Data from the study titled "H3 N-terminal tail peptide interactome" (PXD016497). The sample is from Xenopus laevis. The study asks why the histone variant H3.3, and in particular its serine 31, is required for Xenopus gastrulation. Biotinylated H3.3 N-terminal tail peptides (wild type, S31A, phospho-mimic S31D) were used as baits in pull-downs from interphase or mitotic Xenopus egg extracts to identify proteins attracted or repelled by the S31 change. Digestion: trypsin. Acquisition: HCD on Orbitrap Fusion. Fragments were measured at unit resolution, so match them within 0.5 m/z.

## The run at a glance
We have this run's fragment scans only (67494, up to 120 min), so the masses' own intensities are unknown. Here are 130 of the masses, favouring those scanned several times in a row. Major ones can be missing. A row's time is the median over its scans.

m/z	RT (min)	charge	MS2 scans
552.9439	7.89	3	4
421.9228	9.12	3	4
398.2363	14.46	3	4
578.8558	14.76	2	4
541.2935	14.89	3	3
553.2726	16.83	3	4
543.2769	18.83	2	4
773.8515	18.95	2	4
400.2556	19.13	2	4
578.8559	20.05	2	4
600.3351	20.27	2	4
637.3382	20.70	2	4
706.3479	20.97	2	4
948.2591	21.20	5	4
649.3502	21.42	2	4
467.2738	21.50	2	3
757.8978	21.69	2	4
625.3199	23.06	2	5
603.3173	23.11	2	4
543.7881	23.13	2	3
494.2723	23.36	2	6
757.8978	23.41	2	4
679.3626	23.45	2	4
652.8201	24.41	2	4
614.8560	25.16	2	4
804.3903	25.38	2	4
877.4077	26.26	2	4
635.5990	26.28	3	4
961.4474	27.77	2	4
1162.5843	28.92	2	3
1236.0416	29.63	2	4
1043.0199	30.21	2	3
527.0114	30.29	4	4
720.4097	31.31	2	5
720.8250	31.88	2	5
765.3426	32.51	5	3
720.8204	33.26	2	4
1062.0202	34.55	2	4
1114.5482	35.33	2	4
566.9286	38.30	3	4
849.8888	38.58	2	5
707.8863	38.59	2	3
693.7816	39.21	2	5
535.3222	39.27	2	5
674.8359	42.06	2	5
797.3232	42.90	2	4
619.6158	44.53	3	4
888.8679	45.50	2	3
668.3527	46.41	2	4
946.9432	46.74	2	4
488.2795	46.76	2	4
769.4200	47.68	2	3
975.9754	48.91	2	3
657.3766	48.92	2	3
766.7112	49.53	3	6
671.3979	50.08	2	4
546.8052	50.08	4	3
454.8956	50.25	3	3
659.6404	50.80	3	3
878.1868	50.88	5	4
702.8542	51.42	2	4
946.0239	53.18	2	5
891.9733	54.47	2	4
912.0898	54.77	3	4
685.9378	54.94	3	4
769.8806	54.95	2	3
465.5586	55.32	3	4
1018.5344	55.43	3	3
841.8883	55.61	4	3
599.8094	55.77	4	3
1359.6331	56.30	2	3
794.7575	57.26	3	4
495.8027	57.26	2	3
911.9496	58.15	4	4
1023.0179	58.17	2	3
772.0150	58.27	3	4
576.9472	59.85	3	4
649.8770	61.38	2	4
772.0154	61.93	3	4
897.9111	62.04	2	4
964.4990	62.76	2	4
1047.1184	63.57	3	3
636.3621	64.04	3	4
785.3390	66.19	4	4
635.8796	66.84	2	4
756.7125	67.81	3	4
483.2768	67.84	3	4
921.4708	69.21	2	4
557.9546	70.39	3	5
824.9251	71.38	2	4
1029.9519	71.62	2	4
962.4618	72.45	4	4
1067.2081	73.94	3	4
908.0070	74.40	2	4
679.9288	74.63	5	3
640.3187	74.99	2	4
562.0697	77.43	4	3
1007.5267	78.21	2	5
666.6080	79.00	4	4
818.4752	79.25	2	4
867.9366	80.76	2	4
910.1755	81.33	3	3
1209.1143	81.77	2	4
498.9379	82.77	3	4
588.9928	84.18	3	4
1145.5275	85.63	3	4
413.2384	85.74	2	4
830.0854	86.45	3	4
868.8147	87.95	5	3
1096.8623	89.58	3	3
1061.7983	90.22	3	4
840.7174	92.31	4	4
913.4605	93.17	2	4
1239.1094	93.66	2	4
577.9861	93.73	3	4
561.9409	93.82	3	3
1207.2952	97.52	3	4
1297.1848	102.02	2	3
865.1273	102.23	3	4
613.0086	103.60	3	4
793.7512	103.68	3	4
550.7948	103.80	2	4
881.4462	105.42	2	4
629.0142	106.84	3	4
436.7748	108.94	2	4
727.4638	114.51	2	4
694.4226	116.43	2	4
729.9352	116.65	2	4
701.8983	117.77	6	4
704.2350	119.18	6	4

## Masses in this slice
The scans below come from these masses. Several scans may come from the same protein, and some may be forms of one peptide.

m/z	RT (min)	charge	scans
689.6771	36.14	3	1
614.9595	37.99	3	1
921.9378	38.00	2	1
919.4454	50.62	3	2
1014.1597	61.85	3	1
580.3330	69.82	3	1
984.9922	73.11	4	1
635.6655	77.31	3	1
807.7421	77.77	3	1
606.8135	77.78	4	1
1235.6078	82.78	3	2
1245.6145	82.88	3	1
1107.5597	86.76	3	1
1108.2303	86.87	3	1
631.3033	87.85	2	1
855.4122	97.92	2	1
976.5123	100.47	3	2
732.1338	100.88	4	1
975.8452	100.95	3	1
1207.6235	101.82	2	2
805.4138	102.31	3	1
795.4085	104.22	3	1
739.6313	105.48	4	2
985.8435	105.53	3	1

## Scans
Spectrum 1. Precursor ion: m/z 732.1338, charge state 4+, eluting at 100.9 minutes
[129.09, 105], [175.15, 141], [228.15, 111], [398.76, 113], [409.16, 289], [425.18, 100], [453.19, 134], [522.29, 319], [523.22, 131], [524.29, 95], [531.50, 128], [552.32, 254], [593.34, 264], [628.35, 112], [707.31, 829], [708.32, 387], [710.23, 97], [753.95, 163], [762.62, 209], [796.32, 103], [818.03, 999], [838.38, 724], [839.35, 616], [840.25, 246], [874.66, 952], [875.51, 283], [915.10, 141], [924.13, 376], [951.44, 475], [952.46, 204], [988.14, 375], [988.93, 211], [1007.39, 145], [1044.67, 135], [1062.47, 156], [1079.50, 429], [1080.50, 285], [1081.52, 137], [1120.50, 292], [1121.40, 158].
Assignments: y1 175.15, y3 409.16, y4 522.29, y5 593.34, y6 707.31, y7 838.38, y8 951.44, y9 1079.50, b4 453.19, b5 552.32, b7 710.23, b10 1007.39, b11 1120.50, b14++ 753.95, b15++ 818.03, b16++ 874.66, b17++ 924.13, b18++ 988.14, b19++ 1044.67, y9-NH3 1062.47, b17-H2O++ 915.10, a4 425.18, y4 13C 523.22, y6 13C 708.32, y8 13C 952.46, y9 13C 1080.50, b11 13C 1121.40
ID: LSDHVGTEPALKEEQIVQLMNAIFSR
Assignment confidence: 0.99
Source protein: Dolichyl-diphosphooligosaccharide--protein glycosyltransferase subunit 2 (rpn2.S, A0A8J0TXB6)

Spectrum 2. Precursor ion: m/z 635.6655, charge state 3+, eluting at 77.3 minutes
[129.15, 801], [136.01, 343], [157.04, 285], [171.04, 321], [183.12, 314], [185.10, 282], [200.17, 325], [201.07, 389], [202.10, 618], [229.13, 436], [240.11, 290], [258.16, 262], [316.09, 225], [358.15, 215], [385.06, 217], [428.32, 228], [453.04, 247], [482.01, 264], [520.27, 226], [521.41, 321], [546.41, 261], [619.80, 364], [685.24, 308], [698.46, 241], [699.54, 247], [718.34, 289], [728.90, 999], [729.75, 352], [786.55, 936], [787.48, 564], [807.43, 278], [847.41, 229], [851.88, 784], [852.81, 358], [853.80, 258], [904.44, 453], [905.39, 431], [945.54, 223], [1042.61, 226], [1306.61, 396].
Assignments: nothing assigned
ID: not identified

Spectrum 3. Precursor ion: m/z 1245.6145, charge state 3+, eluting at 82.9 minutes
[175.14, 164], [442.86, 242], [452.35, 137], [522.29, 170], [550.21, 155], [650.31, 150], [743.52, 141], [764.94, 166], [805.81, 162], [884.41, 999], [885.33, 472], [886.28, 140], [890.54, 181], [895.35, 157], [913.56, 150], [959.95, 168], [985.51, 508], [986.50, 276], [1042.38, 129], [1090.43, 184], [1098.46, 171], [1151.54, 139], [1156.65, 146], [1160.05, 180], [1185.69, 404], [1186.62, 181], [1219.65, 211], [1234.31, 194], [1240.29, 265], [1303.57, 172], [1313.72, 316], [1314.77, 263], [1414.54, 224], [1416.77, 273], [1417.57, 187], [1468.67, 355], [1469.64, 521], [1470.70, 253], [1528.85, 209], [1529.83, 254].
Assignments: y1 175.14, y4 522.29, y5 650.31, y7 884.41, y7++ 442.86, y8 985.51, y9 1098.46, y9++ 550.21, y10 1185.69, y12 1313.72, y13 1414.54, y14 1528.85, y14++ 764.94, y21++ 1160.05, b12 1303.57, b13 1416.77, b23++ 1240.29, y17-H2O++ 913.56, y7 13C 885.33, y8 13C 986.50, y10 13C 1186.62, y12 13C 1314.77
ID: GPFTTDSHQNFALSFQLTDVNTGASLTPHQTFVR
Assignment confidence: 0.90
Source protein: Dolichyl-diphosphooligosaccharide--protein glycosyltransferase subunit 2 (rpn2.S, A0A8J0TXB6)

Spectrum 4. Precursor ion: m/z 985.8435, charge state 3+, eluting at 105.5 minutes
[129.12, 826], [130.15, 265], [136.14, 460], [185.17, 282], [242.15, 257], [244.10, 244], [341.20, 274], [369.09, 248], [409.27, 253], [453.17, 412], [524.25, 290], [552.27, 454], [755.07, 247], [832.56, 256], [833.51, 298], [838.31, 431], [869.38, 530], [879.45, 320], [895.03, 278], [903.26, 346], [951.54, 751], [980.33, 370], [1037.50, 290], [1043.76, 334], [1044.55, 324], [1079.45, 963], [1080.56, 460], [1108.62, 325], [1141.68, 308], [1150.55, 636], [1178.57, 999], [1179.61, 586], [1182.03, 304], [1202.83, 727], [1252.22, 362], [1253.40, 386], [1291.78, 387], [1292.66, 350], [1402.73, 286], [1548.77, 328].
Assignments: y3 409.27, y7 838.31, y8 951.54, y9 1079.45, y10 1178.57, y11 1291.78, y13 1548.77, y15++ 903.26, y18++ 1043.76, y19++ 1108.62, y21++ 1202.83, y22++ 1252.22, b4 453.17, b5 552.27, b8 869.38, b10 1037.50, b11 1150.55, b21++ 1182.03, y2-H2O 244.10, y12-NH3 1402.73, a5 524.25, y9 13C 1080.56, y10 13C 1179.61, y11 13C 1292.66
ID: LSDHVGMEPALKEEQIVQLMNAIFSR
Assignment confidence: 0.99
Source protein: a variant or close relative of Dolichyl-diphosphooligosaccharide--protein glycosyltransferase subunit 2 (rpn2.S, A0A8J0TXB6)

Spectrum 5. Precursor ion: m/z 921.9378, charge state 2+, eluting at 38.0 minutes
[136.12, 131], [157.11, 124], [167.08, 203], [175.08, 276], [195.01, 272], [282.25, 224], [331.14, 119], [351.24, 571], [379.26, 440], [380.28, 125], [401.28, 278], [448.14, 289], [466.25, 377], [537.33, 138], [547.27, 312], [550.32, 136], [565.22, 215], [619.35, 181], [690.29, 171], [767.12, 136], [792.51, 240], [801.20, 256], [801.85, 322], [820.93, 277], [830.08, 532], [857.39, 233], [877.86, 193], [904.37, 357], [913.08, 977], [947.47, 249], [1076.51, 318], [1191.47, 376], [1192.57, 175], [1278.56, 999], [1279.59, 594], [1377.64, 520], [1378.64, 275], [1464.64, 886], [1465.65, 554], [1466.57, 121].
Assignments: y1 175.08, y3 401.28, y5 619.35, y6 690.29, y8 947.47, y9 1076.51, y10 1191.47, y11 1278.56, y12 1377.64, y13 1464.64, y14++ 801.85, y15++ 830.08, b4 379.26, b5 466.25, b6 565.22, y14-H2O++ 792.51, y15-H2O++ 820.93, b2-H2O 167.08, b5-H2O 448.14, b6-H2O 547.27, a4 351.24, a6 537.33, a2 or y1-H2O 157.11, precursor-H2O++ 913.08, b4 13C 380.28, y10 13C 1192.57, y11 13C 1279.59, y12 13C 1378.64, y13 13C 1465.65
ID: ALGHSVSDEQEACDIIR
Assignment confidence: 0.99
Source protein: Dolichyl-diphosphooligosaccharide--protein glycosyltransferase subunit 2 (rpn2.S, A0A8J0TXB6)

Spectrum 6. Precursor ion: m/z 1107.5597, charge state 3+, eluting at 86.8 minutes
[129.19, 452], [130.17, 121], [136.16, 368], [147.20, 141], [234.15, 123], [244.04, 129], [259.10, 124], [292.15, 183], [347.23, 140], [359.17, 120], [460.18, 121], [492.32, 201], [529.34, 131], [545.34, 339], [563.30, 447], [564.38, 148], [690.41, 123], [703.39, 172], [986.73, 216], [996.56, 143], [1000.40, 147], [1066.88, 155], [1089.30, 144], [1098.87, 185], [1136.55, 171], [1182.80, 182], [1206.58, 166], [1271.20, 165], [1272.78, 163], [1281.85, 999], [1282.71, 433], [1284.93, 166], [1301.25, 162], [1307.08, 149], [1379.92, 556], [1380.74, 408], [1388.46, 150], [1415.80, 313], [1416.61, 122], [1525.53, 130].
Assignments: y1 147.20, y2 234.15, y3 347.23, y4 460.18, y6 703.39, y19++ 1089.30, y21++ 1182.80, y23++ 1281.85, y25++ 1379.92, b4 492.32, b5 563.30, y1-H2O 129.19, y9-H2O 1000.40, y23-H2O++ 1272.78, b5-H2O 545.34, b10-H2O 996.56, Y immonium 136.16, b5 13C 564.38
ID: VTYKAPVPTGEVYFSESFDKGSLDGWILSK
Assignment confidence: 0.90
Source protein: Calnexin (canx.S, Q7ZXJ1)

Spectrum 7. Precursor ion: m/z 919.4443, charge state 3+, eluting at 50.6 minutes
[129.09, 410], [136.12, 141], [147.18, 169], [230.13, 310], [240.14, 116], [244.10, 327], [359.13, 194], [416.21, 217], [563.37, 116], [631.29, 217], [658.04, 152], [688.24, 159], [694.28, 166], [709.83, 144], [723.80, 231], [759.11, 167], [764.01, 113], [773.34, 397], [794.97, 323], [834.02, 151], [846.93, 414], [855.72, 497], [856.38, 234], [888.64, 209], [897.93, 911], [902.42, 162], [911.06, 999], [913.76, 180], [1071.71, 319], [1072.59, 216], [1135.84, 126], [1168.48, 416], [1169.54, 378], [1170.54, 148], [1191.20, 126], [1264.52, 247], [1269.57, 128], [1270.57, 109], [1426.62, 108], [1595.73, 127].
Assignments: y1 147.18, y4 416.21, y5 563.37, y6 694.28, y10 1168.48, y11 1269.57, y18++ 1071.71, y19++ 1135.84, y21++ 1264.52, b2 230.13, b13++ 794.97, y1-H2O 129.09, y2-H2O or b4++ 244.10, y3 or b3 359.13, precursor-H2O+++ 913.76, Y immonium 136.12, y10 13C 1169.54, y11 13C 1270.57
ID: TQEQKPEQFQDKTPYTIMFGPDK
Assignment confidence: 0.90
Source protein: Calnexin (canx.S, Q7ZXJ1)

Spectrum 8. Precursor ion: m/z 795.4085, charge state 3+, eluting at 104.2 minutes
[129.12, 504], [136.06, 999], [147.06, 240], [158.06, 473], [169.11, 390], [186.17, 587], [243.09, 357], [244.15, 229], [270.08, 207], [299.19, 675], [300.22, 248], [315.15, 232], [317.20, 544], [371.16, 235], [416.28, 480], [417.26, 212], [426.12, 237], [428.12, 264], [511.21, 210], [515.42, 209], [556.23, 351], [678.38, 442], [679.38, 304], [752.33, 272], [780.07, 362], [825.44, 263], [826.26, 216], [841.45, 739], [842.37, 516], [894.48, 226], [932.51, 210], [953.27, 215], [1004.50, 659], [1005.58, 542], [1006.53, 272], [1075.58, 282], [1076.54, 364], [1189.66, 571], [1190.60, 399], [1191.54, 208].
Assignments: y1 147.06, y3 317.20, y4 416.28, y5 515.42, y6 678.38, y7 841.45, y8 1004.50, y9 1075.58, y10 1189.66, b2 186.17, b3 299.19, b4 428.12, b5 556.23, b7 752.33, y1-H2O 129.12, a2 158.06, Y immonium 136.06, y7 13C 842.37, y10 13C 1190.60
ID: NALEQPVSNLENAYYYVVGLK
Assignment confidence: 0.99
Source protein: Dolichyl-diphosphooligosaccharide--protein glycosyltransferase subunit 2 (rpn2.S, A0A8J0TXB6)

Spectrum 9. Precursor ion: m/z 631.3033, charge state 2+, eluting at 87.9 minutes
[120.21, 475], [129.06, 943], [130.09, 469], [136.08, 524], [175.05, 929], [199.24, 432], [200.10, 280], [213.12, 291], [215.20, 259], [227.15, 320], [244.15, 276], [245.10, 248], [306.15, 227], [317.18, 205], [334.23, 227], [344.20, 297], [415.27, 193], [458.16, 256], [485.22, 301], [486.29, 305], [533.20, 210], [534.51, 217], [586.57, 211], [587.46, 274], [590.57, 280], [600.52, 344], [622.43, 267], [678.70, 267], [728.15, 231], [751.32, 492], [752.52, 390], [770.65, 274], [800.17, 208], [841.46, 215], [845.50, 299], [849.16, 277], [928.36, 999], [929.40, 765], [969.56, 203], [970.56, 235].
Assignments: y1 175.05, y3 485.22, y4 600.52, y5 728.15, y6 841.46, y7 928.36, b2 334.23, a2 306.15, precursor-H2O++ 622.43, Y immonium 136.08
ID: FWSIQDYFR
Assignment confidence: 0.99
Source protein: THO complex 1 protein L homeolog isoform X1 (thoc1.L, A0A8J0VH70)

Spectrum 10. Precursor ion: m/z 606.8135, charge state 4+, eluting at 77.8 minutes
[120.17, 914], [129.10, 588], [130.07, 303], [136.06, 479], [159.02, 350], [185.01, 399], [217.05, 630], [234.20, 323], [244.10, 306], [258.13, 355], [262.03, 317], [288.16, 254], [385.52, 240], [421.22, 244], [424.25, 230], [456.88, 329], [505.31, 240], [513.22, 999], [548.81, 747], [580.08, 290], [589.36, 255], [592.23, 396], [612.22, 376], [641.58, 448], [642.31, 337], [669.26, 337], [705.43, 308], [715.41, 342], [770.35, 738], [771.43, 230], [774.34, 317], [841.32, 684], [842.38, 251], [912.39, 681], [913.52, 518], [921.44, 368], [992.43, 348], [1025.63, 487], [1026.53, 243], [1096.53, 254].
Assignments: y4 513.22, y5 612.22, y7 770.35, y7++ 385.52, y8 841.32, y8++ 421.22, y9 912.39, y9++ 456.88, y10 1025.63, y11 1096.53, y11++ 548.81, y13++ 642.31, y14++ 715.41, b4 505.31, b5 592.23, b6 705.43, b8 921.44, b9 992.43, y12-H2O++ 589.36, b7-H2O 774.34, F immonium 120.17, y7 13C 771.43, y8 13C 842.38, y10 13C 1026.53
ID: KNFDSISEAFSVALAASAVSHNR as its M+3 isotope
Assignment confidence: 0.99
Source protein: a variant or close relative of Dolichyl-diphosphooligosaccharide--protein glycosyltransferase subunit 2 (rpn2.S, A0A8J0TXB6)

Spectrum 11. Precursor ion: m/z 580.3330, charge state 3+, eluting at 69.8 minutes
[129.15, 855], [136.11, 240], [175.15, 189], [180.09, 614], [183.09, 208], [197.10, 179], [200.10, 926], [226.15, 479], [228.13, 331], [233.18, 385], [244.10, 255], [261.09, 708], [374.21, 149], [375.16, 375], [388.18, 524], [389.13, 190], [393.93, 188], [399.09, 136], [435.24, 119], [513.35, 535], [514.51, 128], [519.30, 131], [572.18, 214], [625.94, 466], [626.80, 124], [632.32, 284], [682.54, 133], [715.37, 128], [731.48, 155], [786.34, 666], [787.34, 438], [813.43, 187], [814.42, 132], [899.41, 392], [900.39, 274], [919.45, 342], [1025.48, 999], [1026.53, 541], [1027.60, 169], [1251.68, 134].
Assignments: y1 175.15, y3 435.24, y4 572.18, y6 813.43, y8 1025.48, y8++ 513.35, y10++ 625.94, y11++ 682.54, b2 228.13, b3 375.16, a2 200.10, y8 13C 1026.53
ID: NLFIPKPDIQHLFR as its M+1 isotope
Assignment confidence: 0.99
Source protein: Dolichyl-diphosphooligosaccharide--protein glycosyltransferase subunit 2 (rpn2.S, A0A8J0TXB6)

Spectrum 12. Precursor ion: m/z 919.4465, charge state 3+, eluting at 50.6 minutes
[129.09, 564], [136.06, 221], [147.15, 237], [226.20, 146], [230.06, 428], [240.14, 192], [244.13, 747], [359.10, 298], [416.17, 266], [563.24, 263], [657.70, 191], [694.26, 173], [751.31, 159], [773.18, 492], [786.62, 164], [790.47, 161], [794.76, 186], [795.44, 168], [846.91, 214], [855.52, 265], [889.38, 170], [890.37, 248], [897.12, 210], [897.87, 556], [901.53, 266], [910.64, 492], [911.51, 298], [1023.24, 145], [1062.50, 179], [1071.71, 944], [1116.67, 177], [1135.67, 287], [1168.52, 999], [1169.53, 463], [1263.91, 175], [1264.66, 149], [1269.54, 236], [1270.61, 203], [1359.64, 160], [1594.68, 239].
The same precursor as scan 7 and at about the same time. Shared peaks include scan 7's y1, y4, y5, y6, y10, y11, y18++ and y19++.
Assignments: y1 147.15, y4 416.17, y5 563.24, y6 694.26, y10 1168.52, y11 1269.54, y18++ 1071.71, y19++ 1135.67, y21++ 1263.91, b2 230.06, b11 1359.64, b13++ 794.76, y1-H2O 129.09, y8-H2O 890.37, y18-H2O++ 1062.50, y2-H2O or b4++ 244.13, y3 or b3 359.10, y17++ or b17-H2O++ 1023.24, Y immonium 136.06, y10 13C 1169.53, y11 13C 1270.61
ID: TQEQKPEQFQDKTPYTIMFGPDK
Assignment confidence: 0.98
Source protein: Calnexin (canx.S, Q7ZXJ1)

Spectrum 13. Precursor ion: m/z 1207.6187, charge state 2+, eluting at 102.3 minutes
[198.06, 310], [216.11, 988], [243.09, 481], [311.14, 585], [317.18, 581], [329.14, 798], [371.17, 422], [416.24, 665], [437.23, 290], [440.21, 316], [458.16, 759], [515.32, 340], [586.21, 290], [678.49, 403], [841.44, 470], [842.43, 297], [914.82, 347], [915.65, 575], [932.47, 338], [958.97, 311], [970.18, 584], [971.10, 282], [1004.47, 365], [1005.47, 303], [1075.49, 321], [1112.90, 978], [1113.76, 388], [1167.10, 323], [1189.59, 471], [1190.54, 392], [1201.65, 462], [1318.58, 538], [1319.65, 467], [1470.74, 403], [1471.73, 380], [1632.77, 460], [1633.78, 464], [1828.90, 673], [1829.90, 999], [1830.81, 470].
Assignments: y3 317.18, y4 416.24, y5 515.32, y6 678.49, y7 841.44, y8 1004.47, y9 1075.49, y10 1189.59, y11 1318.58, y14 1632.77, y16 1828.90, y16++ 914.82, b2 216.11, b3 329.14, b4 458.16, b5 586.21, b2-H2O 198.06, b3-H2O 311.14, b4-H2O 440.21, y7 13C 842.43, y10 13C 1190.54, y11 13C 1319.65, y14 13C 1633.78
ID: NTLEQPVSNLENAYYYVVGLK
Assignment confidence: 0.99
Source protein: a variant or close relative of Dolichyl-diphosphooligosaccharide--protein glycosyltransferase subunit 2 (rpn2.S, A0A8J0TXB6)

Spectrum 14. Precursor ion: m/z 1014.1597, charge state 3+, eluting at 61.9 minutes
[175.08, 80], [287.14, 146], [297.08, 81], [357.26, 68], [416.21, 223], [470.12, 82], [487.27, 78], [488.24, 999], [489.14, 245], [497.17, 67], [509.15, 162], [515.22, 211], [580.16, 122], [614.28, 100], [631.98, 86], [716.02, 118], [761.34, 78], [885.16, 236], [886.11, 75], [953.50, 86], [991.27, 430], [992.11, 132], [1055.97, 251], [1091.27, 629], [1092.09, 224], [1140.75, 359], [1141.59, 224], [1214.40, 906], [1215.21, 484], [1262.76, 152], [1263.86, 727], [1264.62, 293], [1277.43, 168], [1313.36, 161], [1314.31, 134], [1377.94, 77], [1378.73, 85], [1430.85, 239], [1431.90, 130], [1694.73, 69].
Assignments: y1 175.08, y4 488.24, y14++ 885.16, y16++ 991.27, y17++ 1055.97, y18++ 1091.27, y19++ 1140.75, y20++ 1214.40, y21++ 1263.86, y22++ 1313.36, y23++ 1377.94, b3 287.14, b4 416.21, b5 515.22, b6 614.28, b7 761.34, b22++ 1277.43, a5 487.27, y4 13C 489.14
ID: TGQEVVFVAEPDNKNTYRFELDPSER
Assignment confidence: 0.99
Source protein: Dolichyl-diphosphooligosaccharide--protein glycosyltransferase subunit 2 (rpn2.S, A0A8J0TXB6)

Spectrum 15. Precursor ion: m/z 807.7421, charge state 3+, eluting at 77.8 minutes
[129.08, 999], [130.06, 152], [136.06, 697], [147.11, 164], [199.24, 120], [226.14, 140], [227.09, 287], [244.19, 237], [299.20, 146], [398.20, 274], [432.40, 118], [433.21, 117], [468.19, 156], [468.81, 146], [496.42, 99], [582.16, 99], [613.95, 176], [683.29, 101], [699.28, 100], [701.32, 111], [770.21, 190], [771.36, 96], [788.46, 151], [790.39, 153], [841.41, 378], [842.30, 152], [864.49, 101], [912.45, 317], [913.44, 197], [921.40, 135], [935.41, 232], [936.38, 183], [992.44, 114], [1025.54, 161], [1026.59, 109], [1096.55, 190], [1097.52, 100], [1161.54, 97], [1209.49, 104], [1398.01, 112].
Assignments: y6 683.29, y8 841.41, y9 912.45, y10 1025.54, y11 1096.55, b8 921.40, b9 992.44, b11++ 613.95, b13++ 699.28, b2-NH3 226.14, b11-NH3 1209.49, y8 13C 842.30, y9 13C 913.44, y10 13C 1026.59, y11 13C 1097.52
ID: KNFDSISEAFSVALAASAVSHNR
Assignment confidence: 0.90
Source protein: a variant or close relative of Dolichyl-diphosphooligosaccharide--protein glycosyltransferase subunit 2 (rpn2.S, A0A8J0TXB6)

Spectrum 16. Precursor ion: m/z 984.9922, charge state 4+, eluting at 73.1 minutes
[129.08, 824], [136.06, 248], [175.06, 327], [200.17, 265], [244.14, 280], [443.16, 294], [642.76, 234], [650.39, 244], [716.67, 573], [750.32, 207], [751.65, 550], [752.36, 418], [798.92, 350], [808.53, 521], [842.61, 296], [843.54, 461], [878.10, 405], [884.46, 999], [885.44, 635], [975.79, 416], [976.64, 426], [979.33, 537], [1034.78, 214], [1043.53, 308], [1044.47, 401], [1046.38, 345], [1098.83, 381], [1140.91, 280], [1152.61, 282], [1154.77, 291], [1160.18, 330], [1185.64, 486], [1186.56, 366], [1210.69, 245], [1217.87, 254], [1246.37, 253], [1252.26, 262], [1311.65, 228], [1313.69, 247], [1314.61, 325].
Assignments: y1 175.06, y5 650.39, y7 884.46, y7++ 443.16, y9 1098.83, y10 1185.64, y12 1313.69, y18++ 979.33, y19++ 1043.53, y34+++ 1246.37, b2 200.17, b3++ 129.08, b12++ 642.76, b13++ 716.67, b15++ 808.53, b19++ 1046.38, b21++ 1154.77, b24++ 1311.65, y19-H2O++ 1034.78, b11-H2O 1152.61, b23-H2O++ 1252.26, y7 13C 885.44, y10 13C 1186.56
ID: AKGPFTTDSHQNFALSFQ[+0.9840]LTDVNTGASLTPHQTFVR as its M+2 isotope
Assignment confidence: 0.30
Next best: AKGPFTTDSHQN[+0.9840]FALSFQLTDVNTGASLTPHQTFVR as its M+2 isotope, 0.25; AKGPFTTDSHQNFALSFQLTDVN[+0.9840]TGASLTPHQTFVR as its M+2 isotope, 0.20; AKGPFTTDSHQ[+0.9840]NFALSFQLTDVNTGASLTPHQTFVR as its M+2 isotope, 0.10
Source protein: Dolichyl-diphosphooligosaccharide--protein glycosyltransferase subunit 2 (rpn2.S, A0A8J0TXB6)

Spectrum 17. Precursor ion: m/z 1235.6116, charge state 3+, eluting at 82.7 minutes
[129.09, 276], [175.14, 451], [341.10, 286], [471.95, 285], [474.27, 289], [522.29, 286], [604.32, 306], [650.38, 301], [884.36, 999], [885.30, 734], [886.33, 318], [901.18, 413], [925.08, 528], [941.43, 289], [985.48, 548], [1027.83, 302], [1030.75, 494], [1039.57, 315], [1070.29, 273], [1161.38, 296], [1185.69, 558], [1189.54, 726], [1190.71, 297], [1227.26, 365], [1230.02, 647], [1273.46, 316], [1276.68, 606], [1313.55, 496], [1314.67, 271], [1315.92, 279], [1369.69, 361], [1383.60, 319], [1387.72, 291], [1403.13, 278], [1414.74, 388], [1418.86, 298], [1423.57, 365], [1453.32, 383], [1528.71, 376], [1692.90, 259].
Assignments: y1 175.14, y4 522.29, y5 650.38, y7 884.36, y8 985.48, y10 1185.69, y12 1313.55, y13 1414.74, y14 1528.71, b5 474.27, b9 941.43, b12 1273.46, b19++ 1039.57, precursor-H2O+++ 1230.02, y12 13C 1314.67
ID: GPFTADSHQNFALSFQLTDVNTGASLTPHQTFVR
Assignment confidence: 0.90
Source protein: a variant or close relative of Dolichyl-diphosphooligosaccharide--protein glycosyltransferase subunit 2 (rpn2.S, A0A8J0TXB6)

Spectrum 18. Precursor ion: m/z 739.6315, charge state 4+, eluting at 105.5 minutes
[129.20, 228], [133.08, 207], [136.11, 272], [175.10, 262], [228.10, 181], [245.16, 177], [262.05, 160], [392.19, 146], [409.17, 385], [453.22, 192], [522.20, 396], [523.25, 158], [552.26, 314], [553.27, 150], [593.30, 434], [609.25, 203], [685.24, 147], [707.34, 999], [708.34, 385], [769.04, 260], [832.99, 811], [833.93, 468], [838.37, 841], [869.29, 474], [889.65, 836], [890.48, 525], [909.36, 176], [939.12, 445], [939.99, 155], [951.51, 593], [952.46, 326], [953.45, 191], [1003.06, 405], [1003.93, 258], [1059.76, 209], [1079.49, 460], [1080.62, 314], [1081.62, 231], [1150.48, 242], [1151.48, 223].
The same neutral mass as scan 4, in a different charge state and at about the same time. The peaks in common include that scan's b4, b5, b8, b11, y3, y7, y8 and y9.
Assignments: y1 175.10, y2 262.05, y3 409.17, y4 522.20, y5 593.30, y6 707.34, y7 838.37, y8 951.51, y9 1079.49, b4 453.22, b5 552.26, b6 609.25, b8 869.29, b11 1150.48, b14++ 769.04, b15++ 832.99, b16++ 889.65, b17++ 939.12, b18++ 1003.06, b19++ 1059.76, y2-NH3 245.16, y3-NH3 392.19, y4 13C 523.25, b5 13C 553.27, y6 13C 708.34, y8 13C 952.46, y9 13C 1080.62, b11 13C 1151.48
ID: LSDHVGMEPALKEEQIVQLMNAIFSR
Assignment confidence: 0.99
Source protein: a variant or close relative of Dolichyl-diphosphooligosaccharide--protein glycosyltransferase subunit 2 (rpn2.S, A0A8J0TXB6)

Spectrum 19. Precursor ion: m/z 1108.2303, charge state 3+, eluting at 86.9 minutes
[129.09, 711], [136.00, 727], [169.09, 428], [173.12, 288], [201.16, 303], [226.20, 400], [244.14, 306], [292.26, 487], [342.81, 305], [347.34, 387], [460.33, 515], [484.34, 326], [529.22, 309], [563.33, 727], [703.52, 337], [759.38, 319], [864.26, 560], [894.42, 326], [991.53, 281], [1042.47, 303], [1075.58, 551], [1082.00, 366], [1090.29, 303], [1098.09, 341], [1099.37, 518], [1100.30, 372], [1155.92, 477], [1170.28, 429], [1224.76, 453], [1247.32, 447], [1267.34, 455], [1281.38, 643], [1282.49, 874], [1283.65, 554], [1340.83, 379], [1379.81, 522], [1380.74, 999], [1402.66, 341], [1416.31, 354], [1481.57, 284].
Assignments: y3 347.34, y4 460.33, y6 703.52, y10 1075.58, y25++ 1379.81, b2 201.16, b5 563.33, b7 759.38, y1-H2O 129.09, a2 173.12, Y immonium 136.00
ID: VTYKAPVPTGEVYFSESFDKGSLDGWILSK as its M+2 isotope
Assignment confidence: 0.60
Source protein: Calnexin (canx.S, Q7ZXJ1), if the peptide is right

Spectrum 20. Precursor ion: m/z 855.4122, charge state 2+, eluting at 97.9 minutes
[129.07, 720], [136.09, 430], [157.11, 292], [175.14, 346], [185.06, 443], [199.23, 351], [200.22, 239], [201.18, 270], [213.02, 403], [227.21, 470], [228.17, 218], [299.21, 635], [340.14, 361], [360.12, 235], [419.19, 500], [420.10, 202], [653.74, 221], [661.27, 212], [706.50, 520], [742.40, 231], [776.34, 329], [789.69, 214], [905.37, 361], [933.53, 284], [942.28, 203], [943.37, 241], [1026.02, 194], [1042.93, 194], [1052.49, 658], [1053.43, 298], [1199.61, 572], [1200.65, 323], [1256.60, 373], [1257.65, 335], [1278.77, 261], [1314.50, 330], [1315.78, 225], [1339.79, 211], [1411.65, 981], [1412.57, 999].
Assignments: y1 175.14, y3 419.19, y5 661.27, y6 776.34, y7 905.37, y8 1052.49, y9 1199.61, y10 1314.50, y11 1411.65, y11++ 706.50, b2 185.06, b3 299.21, a2 or y1-H2O 157.11, y8 13C 1053.43, y9 13C 1200.65, y11 13C 1412.57
ID: IANPDFFEDLEPFR
Assignment confidence: 0.99
Source protein: Calnexin (canx.S, Q7ZXJ1)

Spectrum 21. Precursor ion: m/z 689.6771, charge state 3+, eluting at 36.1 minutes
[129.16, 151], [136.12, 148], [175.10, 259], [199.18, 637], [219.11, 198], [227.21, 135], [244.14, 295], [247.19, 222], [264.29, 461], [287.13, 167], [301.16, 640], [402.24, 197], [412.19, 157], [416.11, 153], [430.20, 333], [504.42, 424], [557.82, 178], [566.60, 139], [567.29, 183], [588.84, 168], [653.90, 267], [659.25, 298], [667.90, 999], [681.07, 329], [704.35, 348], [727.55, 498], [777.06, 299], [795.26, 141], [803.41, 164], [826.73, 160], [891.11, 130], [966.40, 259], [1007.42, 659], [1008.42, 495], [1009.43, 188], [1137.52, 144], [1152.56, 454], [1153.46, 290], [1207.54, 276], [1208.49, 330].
Relative to scan 14, this peptide measures about 973.45 Da lighter. The peaks in common include that scan's b3, b4 and y1. Moved by the same mass, divided by the ion's charge: that scan's y16++ to 504.42 (y8++ here), y19++ to 653.90 (y11++ here), y20++ to 727.55 (y12++ here), y21++ to 777.06 (y13++ here), y22++ to 826.73 (y14++ here).
Assignments: y1 175.10, y5 681.07, y6 795.26, y8 1007.42, y8++ 504.42, y10 1207.54, y11++ 653.90, y12++ 727.55, y13++ 777.06, y14++ 826.73, y15++ 891.11, b3 287.13, b4 416.11, Y immonium 136.12, y8 13C 1008.42
ID: TGQEVVFVAEPDNKNTYR
Assignment confidence: 0.99
Source protein: Dolichyl-diphosphooligosaccharide--protein glycosyltransferase subunit 2 (rpn2.S, A0A8J0TXB6)

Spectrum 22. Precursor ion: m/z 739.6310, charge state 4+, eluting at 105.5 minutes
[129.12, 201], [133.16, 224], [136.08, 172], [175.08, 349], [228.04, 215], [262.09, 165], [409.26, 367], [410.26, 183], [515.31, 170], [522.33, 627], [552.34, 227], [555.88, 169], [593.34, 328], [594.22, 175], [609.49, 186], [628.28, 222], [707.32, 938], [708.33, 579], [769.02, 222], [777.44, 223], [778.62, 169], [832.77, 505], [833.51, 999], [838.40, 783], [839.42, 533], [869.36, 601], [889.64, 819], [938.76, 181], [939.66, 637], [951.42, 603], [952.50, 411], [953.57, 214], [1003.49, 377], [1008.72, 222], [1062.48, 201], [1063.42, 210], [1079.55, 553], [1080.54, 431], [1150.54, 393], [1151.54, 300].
The same precursor as scan 18 and at about the same time. Recurring here: that scan's y2, y3, y4, y5, y6, y7, y8 and y9.
Assignments: y1 175.08, y2 262.09, y3 409.26, y4 522.33, y5 593.34, y6 707.32, y7 838.40, y8 951.42, y9 1079.55, b5 552.34, b8 869.36, b11 1150.54, b14++ 769.02, b15++ 832.77, b15+++ 555.88, b16++ 889.64, b17++ 938.76, b18++ 1003.49, y9-NH3 1062.48, y8 13C 952.50, y9 13C 1080.54, b11 13C 1151.54
ID: LSDHVGMEPALKEEQIVQLMNAIFSR
Assignment confidence: 0.99
Source protein: a variant or close relative of Dolichyl-diphosphooligosaccharide--protein glycosyltransferase subunit 2 (rpn2.S, A0A8J0TXB6)

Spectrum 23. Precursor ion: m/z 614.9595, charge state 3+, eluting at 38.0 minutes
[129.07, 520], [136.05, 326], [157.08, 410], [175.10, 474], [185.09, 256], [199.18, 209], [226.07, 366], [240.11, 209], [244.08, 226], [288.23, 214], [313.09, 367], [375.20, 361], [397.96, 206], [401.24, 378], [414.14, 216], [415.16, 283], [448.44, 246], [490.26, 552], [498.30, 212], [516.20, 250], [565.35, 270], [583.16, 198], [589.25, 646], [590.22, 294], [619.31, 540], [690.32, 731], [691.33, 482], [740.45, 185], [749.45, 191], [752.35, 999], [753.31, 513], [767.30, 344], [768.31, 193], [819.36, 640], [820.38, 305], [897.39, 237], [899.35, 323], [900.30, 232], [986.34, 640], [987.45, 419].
Same neutral mass as scan 5, at another charge and at about the same time. Recurring here: that scan's b6, y1, y3, y5 and y6.
Assignments: y1 175.10, y2 288.23, y3 401.24, y4 516.20, y5 619.31, y6 690.32, y7 819.36, b2 185.09, b6 565.35, b8 767.30, y4-H2O 498.30, b8-H2O++ 375.20, a2 or y1-H2O 157.08, b8 13C 768.31, y7 13C 820.38
ID: ALGHSVSDEQEACDIIR
Assignment confidence: 0.99
Source protein: Dolichyl-diphosphooligosaccharide--protein glycosyltransferase subunit 2 (rpn2.S, A0A8J0TXB6)

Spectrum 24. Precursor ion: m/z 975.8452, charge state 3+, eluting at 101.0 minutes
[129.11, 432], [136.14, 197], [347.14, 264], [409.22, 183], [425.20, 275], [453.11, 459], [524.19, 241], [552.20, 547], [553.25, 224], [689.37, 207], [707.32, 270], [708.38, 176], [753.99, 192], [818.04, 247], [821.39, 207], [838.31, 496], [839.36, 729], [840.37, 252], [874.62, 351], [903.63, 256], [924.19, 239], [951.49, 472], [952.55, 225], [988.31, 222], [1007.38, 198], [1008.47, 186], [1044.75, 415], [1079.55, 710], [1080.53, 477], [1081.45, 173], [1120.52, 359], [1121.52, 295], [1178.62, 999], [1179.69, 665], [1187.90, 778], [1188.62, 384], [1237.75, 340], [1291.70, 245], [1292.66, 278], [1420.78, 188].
Same neutral mass as scan 1, in a different charge state and at about the same time. The peaks in common include scan 1's b17++, b18++, b19++, y3, y6, y7, y8 and y9.
Assignments: y3 409.22, y6 707.32, y7 838.31, y8 951.49, y9 1079.55, y10 1178.62, y11 1291.70, y15++ 903.63, y21++ 1187.90, b4 453.11, b5 552.20, b10 1007.38, b11 1120.52, b14++ 753.99, b15++ 818.04, b16++ 874.62, b17++ 924.19, b18++ 988.31, b19++ 1044.75, a4 425.20, a5 524.19, b13++ or y6-H2O 689.37, b8-H2O or y7-NH3 821.39, b8 or y14++ 839.36, b5 13C 553.25, y8 13C 952.55, y9 13C 1080.53, b11 13C 1121.52, y10 13C 1179.69
ID: LSDHVGTEPALKEEQIVQLMNAIFSR
Assignment confidence: 0.99
Source protein: Dolichyl-diphosphooligosaccharide--protein glycosyltransferase subunit 2 (rpn2.S, A0A8J0TXB6)

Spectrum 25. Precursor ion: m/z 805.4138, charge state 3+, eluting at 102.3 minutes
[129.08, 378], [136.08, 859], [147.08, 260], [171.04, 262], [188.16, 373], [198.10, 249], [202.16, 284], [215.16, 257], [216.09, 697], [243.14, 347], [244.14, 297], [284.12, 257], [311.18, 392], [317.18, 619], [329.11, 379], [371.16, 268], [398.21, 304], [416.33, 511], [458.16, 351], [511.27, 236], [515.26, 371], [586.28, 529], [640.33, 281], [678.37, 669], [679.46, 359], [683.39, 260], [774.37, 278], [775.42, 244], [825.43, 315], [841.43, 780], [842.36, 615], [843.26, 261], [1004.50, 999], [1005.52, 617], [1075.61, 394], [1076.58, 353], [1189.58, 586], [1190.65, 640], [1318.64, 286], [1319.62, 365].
Same neutral mass as scan 13, in a different charge state and at about the same time. The peaks in common include that scan's y4, y5, y6, y7, y8, y9, y10 and y11.
Assignments: y1 147.08, y3 317.18, y4 416.33, y5 515.26, y6 678.37, y7 841.43, y8 1004.50, y9 1075.61, y10 1189.58, y11 1318.64, b2 216.09, b3 329.11, b4 458.16, b5 586.28, b6 683.39, y1-H2O 129.08, y2-NH3 243.14, y4-H2O 398.21, b2-H2O 198.10, a2 188.16, Y immonium 136.08, y6 13C 679.46, y8 13C 1005.52
ID: NTLEQPVSNLENAYYYVVGLK
Assignment confidence: 0.99
Source protein: a variant or close relative of Dolichyl-diphosphooligosaccharide--protein glycosyltransferase subunit 2 (rpn2.S, A0A8J0TXB6)

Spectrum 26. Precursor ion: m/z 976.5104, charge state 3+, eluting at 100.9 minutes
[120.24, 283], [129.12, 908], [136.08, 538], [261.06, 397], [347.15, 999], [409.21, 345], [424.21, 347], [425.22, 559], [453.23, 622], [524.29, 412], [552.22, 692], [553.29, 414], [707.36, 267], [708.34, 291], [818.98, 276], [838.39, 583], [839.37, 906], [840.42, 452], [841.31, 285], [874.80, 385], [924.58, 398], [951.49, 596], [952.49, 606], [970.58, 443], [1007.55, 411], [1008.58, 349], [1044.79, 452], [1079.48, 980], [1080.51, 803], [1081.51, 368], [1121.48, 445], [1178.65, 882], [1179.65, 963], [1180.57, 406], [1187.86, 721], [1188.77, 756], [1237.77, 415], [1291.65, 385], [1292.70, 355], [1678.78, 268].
Assignments: y3 409.21, y6 707.36, y7 838.39, y8 951.49, y9 1079.48, y10 1178.65, y11 1291.65, y14 1678.78, y18++ 1044.79, y21++ 1187.86, y22++ 1237.77, b4 453.23, b5 552.22, b8 839.37, b10 1007.55, b16++ 874.80, b17++ 924.58, F immonium 120.24, b8 13C 840.42, y9 13C 1080.51, y11 13C 1292.70
ID: LSDHVGTEPALKEEQ[+0.9840]IVQLMNAIFSR as its M+1 isotope
Assignment confidence: 0.55
Next best: LSDHVGTEPALKEEQIVQLMNAIFSR as its M+2 isotope, 0.25; LSDHVGTEPALKEEQIVQ[+0.9840]LMNAIFSR as its M+1 isotope, 0.05
Deamidation and a 13C precursor both add about 1 Da.
Source protein: Dolichyl-diphosphooligosaccharide--protein glycosyltransferase subunit 2 (rpn2.S, A0A8J0TXB6)

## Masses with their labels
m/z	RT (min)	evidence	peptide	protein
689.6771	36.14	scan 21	TGQEVVFVAEPDNKNTYR	rpn2.S
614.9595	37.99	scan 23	ALGHSVSDEQEACDIIR	rpn2.S
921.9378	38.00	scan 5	ALGHSVSDEQEACDIIR	rpn2.S
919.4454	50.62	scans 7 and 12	TQEQKPEQFQDKTPYTIMFGPDK	canx.S
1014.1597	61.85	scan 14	TGQEVVFVAEPDNKNTYRFELDPSER	rpn2.S
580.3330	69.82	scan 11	NLFIPKPDIQHLFR as its M+1 isotope	rpn2.S
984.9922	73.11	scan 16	AKGPFTTDSHQNFALSFQ[+0.9840]LTDVNTGASLTPHQTFVR as its M+2 isotope (uncertain)	rpn2.S
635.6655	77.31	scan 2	not assigned	-
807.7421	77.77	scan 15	KNFDSISEAFSVALAASAVSHNR	a variant or close relative of rpn2.S
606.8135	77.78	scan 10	KNFDSISEAFSVALAASAVSHNR as its M+3 isotope	a variant or close relative of rpn2.S
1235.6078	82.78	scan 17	GPFTADSHQNFALSFQLTDVNTGASLTPHQTFVR	a variant or close relative of rpn2.S
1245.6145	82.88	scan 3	GPFTTDSHQNFALSFQLTDVNTGASLTPHQTFVR	rpn2.S
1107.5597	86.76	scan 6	VTYKAPVPTGEVYFSESFDKGSLDGWILSK	canx.S
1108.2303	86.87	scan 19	VTYKAPVPTGEVYFSESFDKGSLDGWILSK as its M+2 isotope (uncertain)	canx.S, if the peptide is right
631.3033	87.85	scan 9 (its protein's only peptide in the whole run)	FWSIQDYFR	thoc1.L (rests on one peptide)
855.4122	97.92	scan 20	IANPDFFEDLEPFR	canx.S
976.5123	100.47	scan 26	LSDHVGTEPALKEEQ[+0.9840]IVQLMNAIFSR as its M+1 isotope (uncertain)	rpn2.S
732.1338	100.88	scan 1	LSDHVGTEPALKEEQIVQLMNAIFSR	rpn2.S
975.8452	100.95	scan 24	LSDHVGTEPALKEEQIVQLMNAIFSR	rpn2.S
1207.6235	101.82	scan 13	NTLEQPVSNLENAYYYVVGLK	a variant or close relative of rpn2.S
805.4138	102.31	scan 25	NTLEQPVSNLENAYYYVVGLK	a variant or close relative of rpn2.S
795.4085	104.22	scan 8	NALEQPVSNLENAYYYVVGLK	rpn2.S
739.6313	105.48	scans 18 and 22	LSDHVGMEPALKEEQIVQLMNAIFSR	a variant or close relative of rpn2.S
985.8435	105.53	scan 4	LSDHVGMEPALKEEQIVQLMNAIFSR	a variant or close relative of rpn2.S

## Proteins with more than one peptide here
- Scans 1, 3, 4, 5, 8, 10, 11, 13, 14, 15, 16, 17, 18, 21, 22, 23, 24, 25 and 26: 12 peptides of Dolichyl-diphosphooligosaccharide--protein glycosyltransferase subunit 2 (rpn2.S, A0A8J0TXB6) or of its close relatives.
- Scans 6, 7, 12 and 20: 3 peptides of Calnexin (canx.S, Q7ZXJ1). These scans cover residues 70-99, 183-205 and 414-427 of its 611 residues. Scan 19 may belong here too.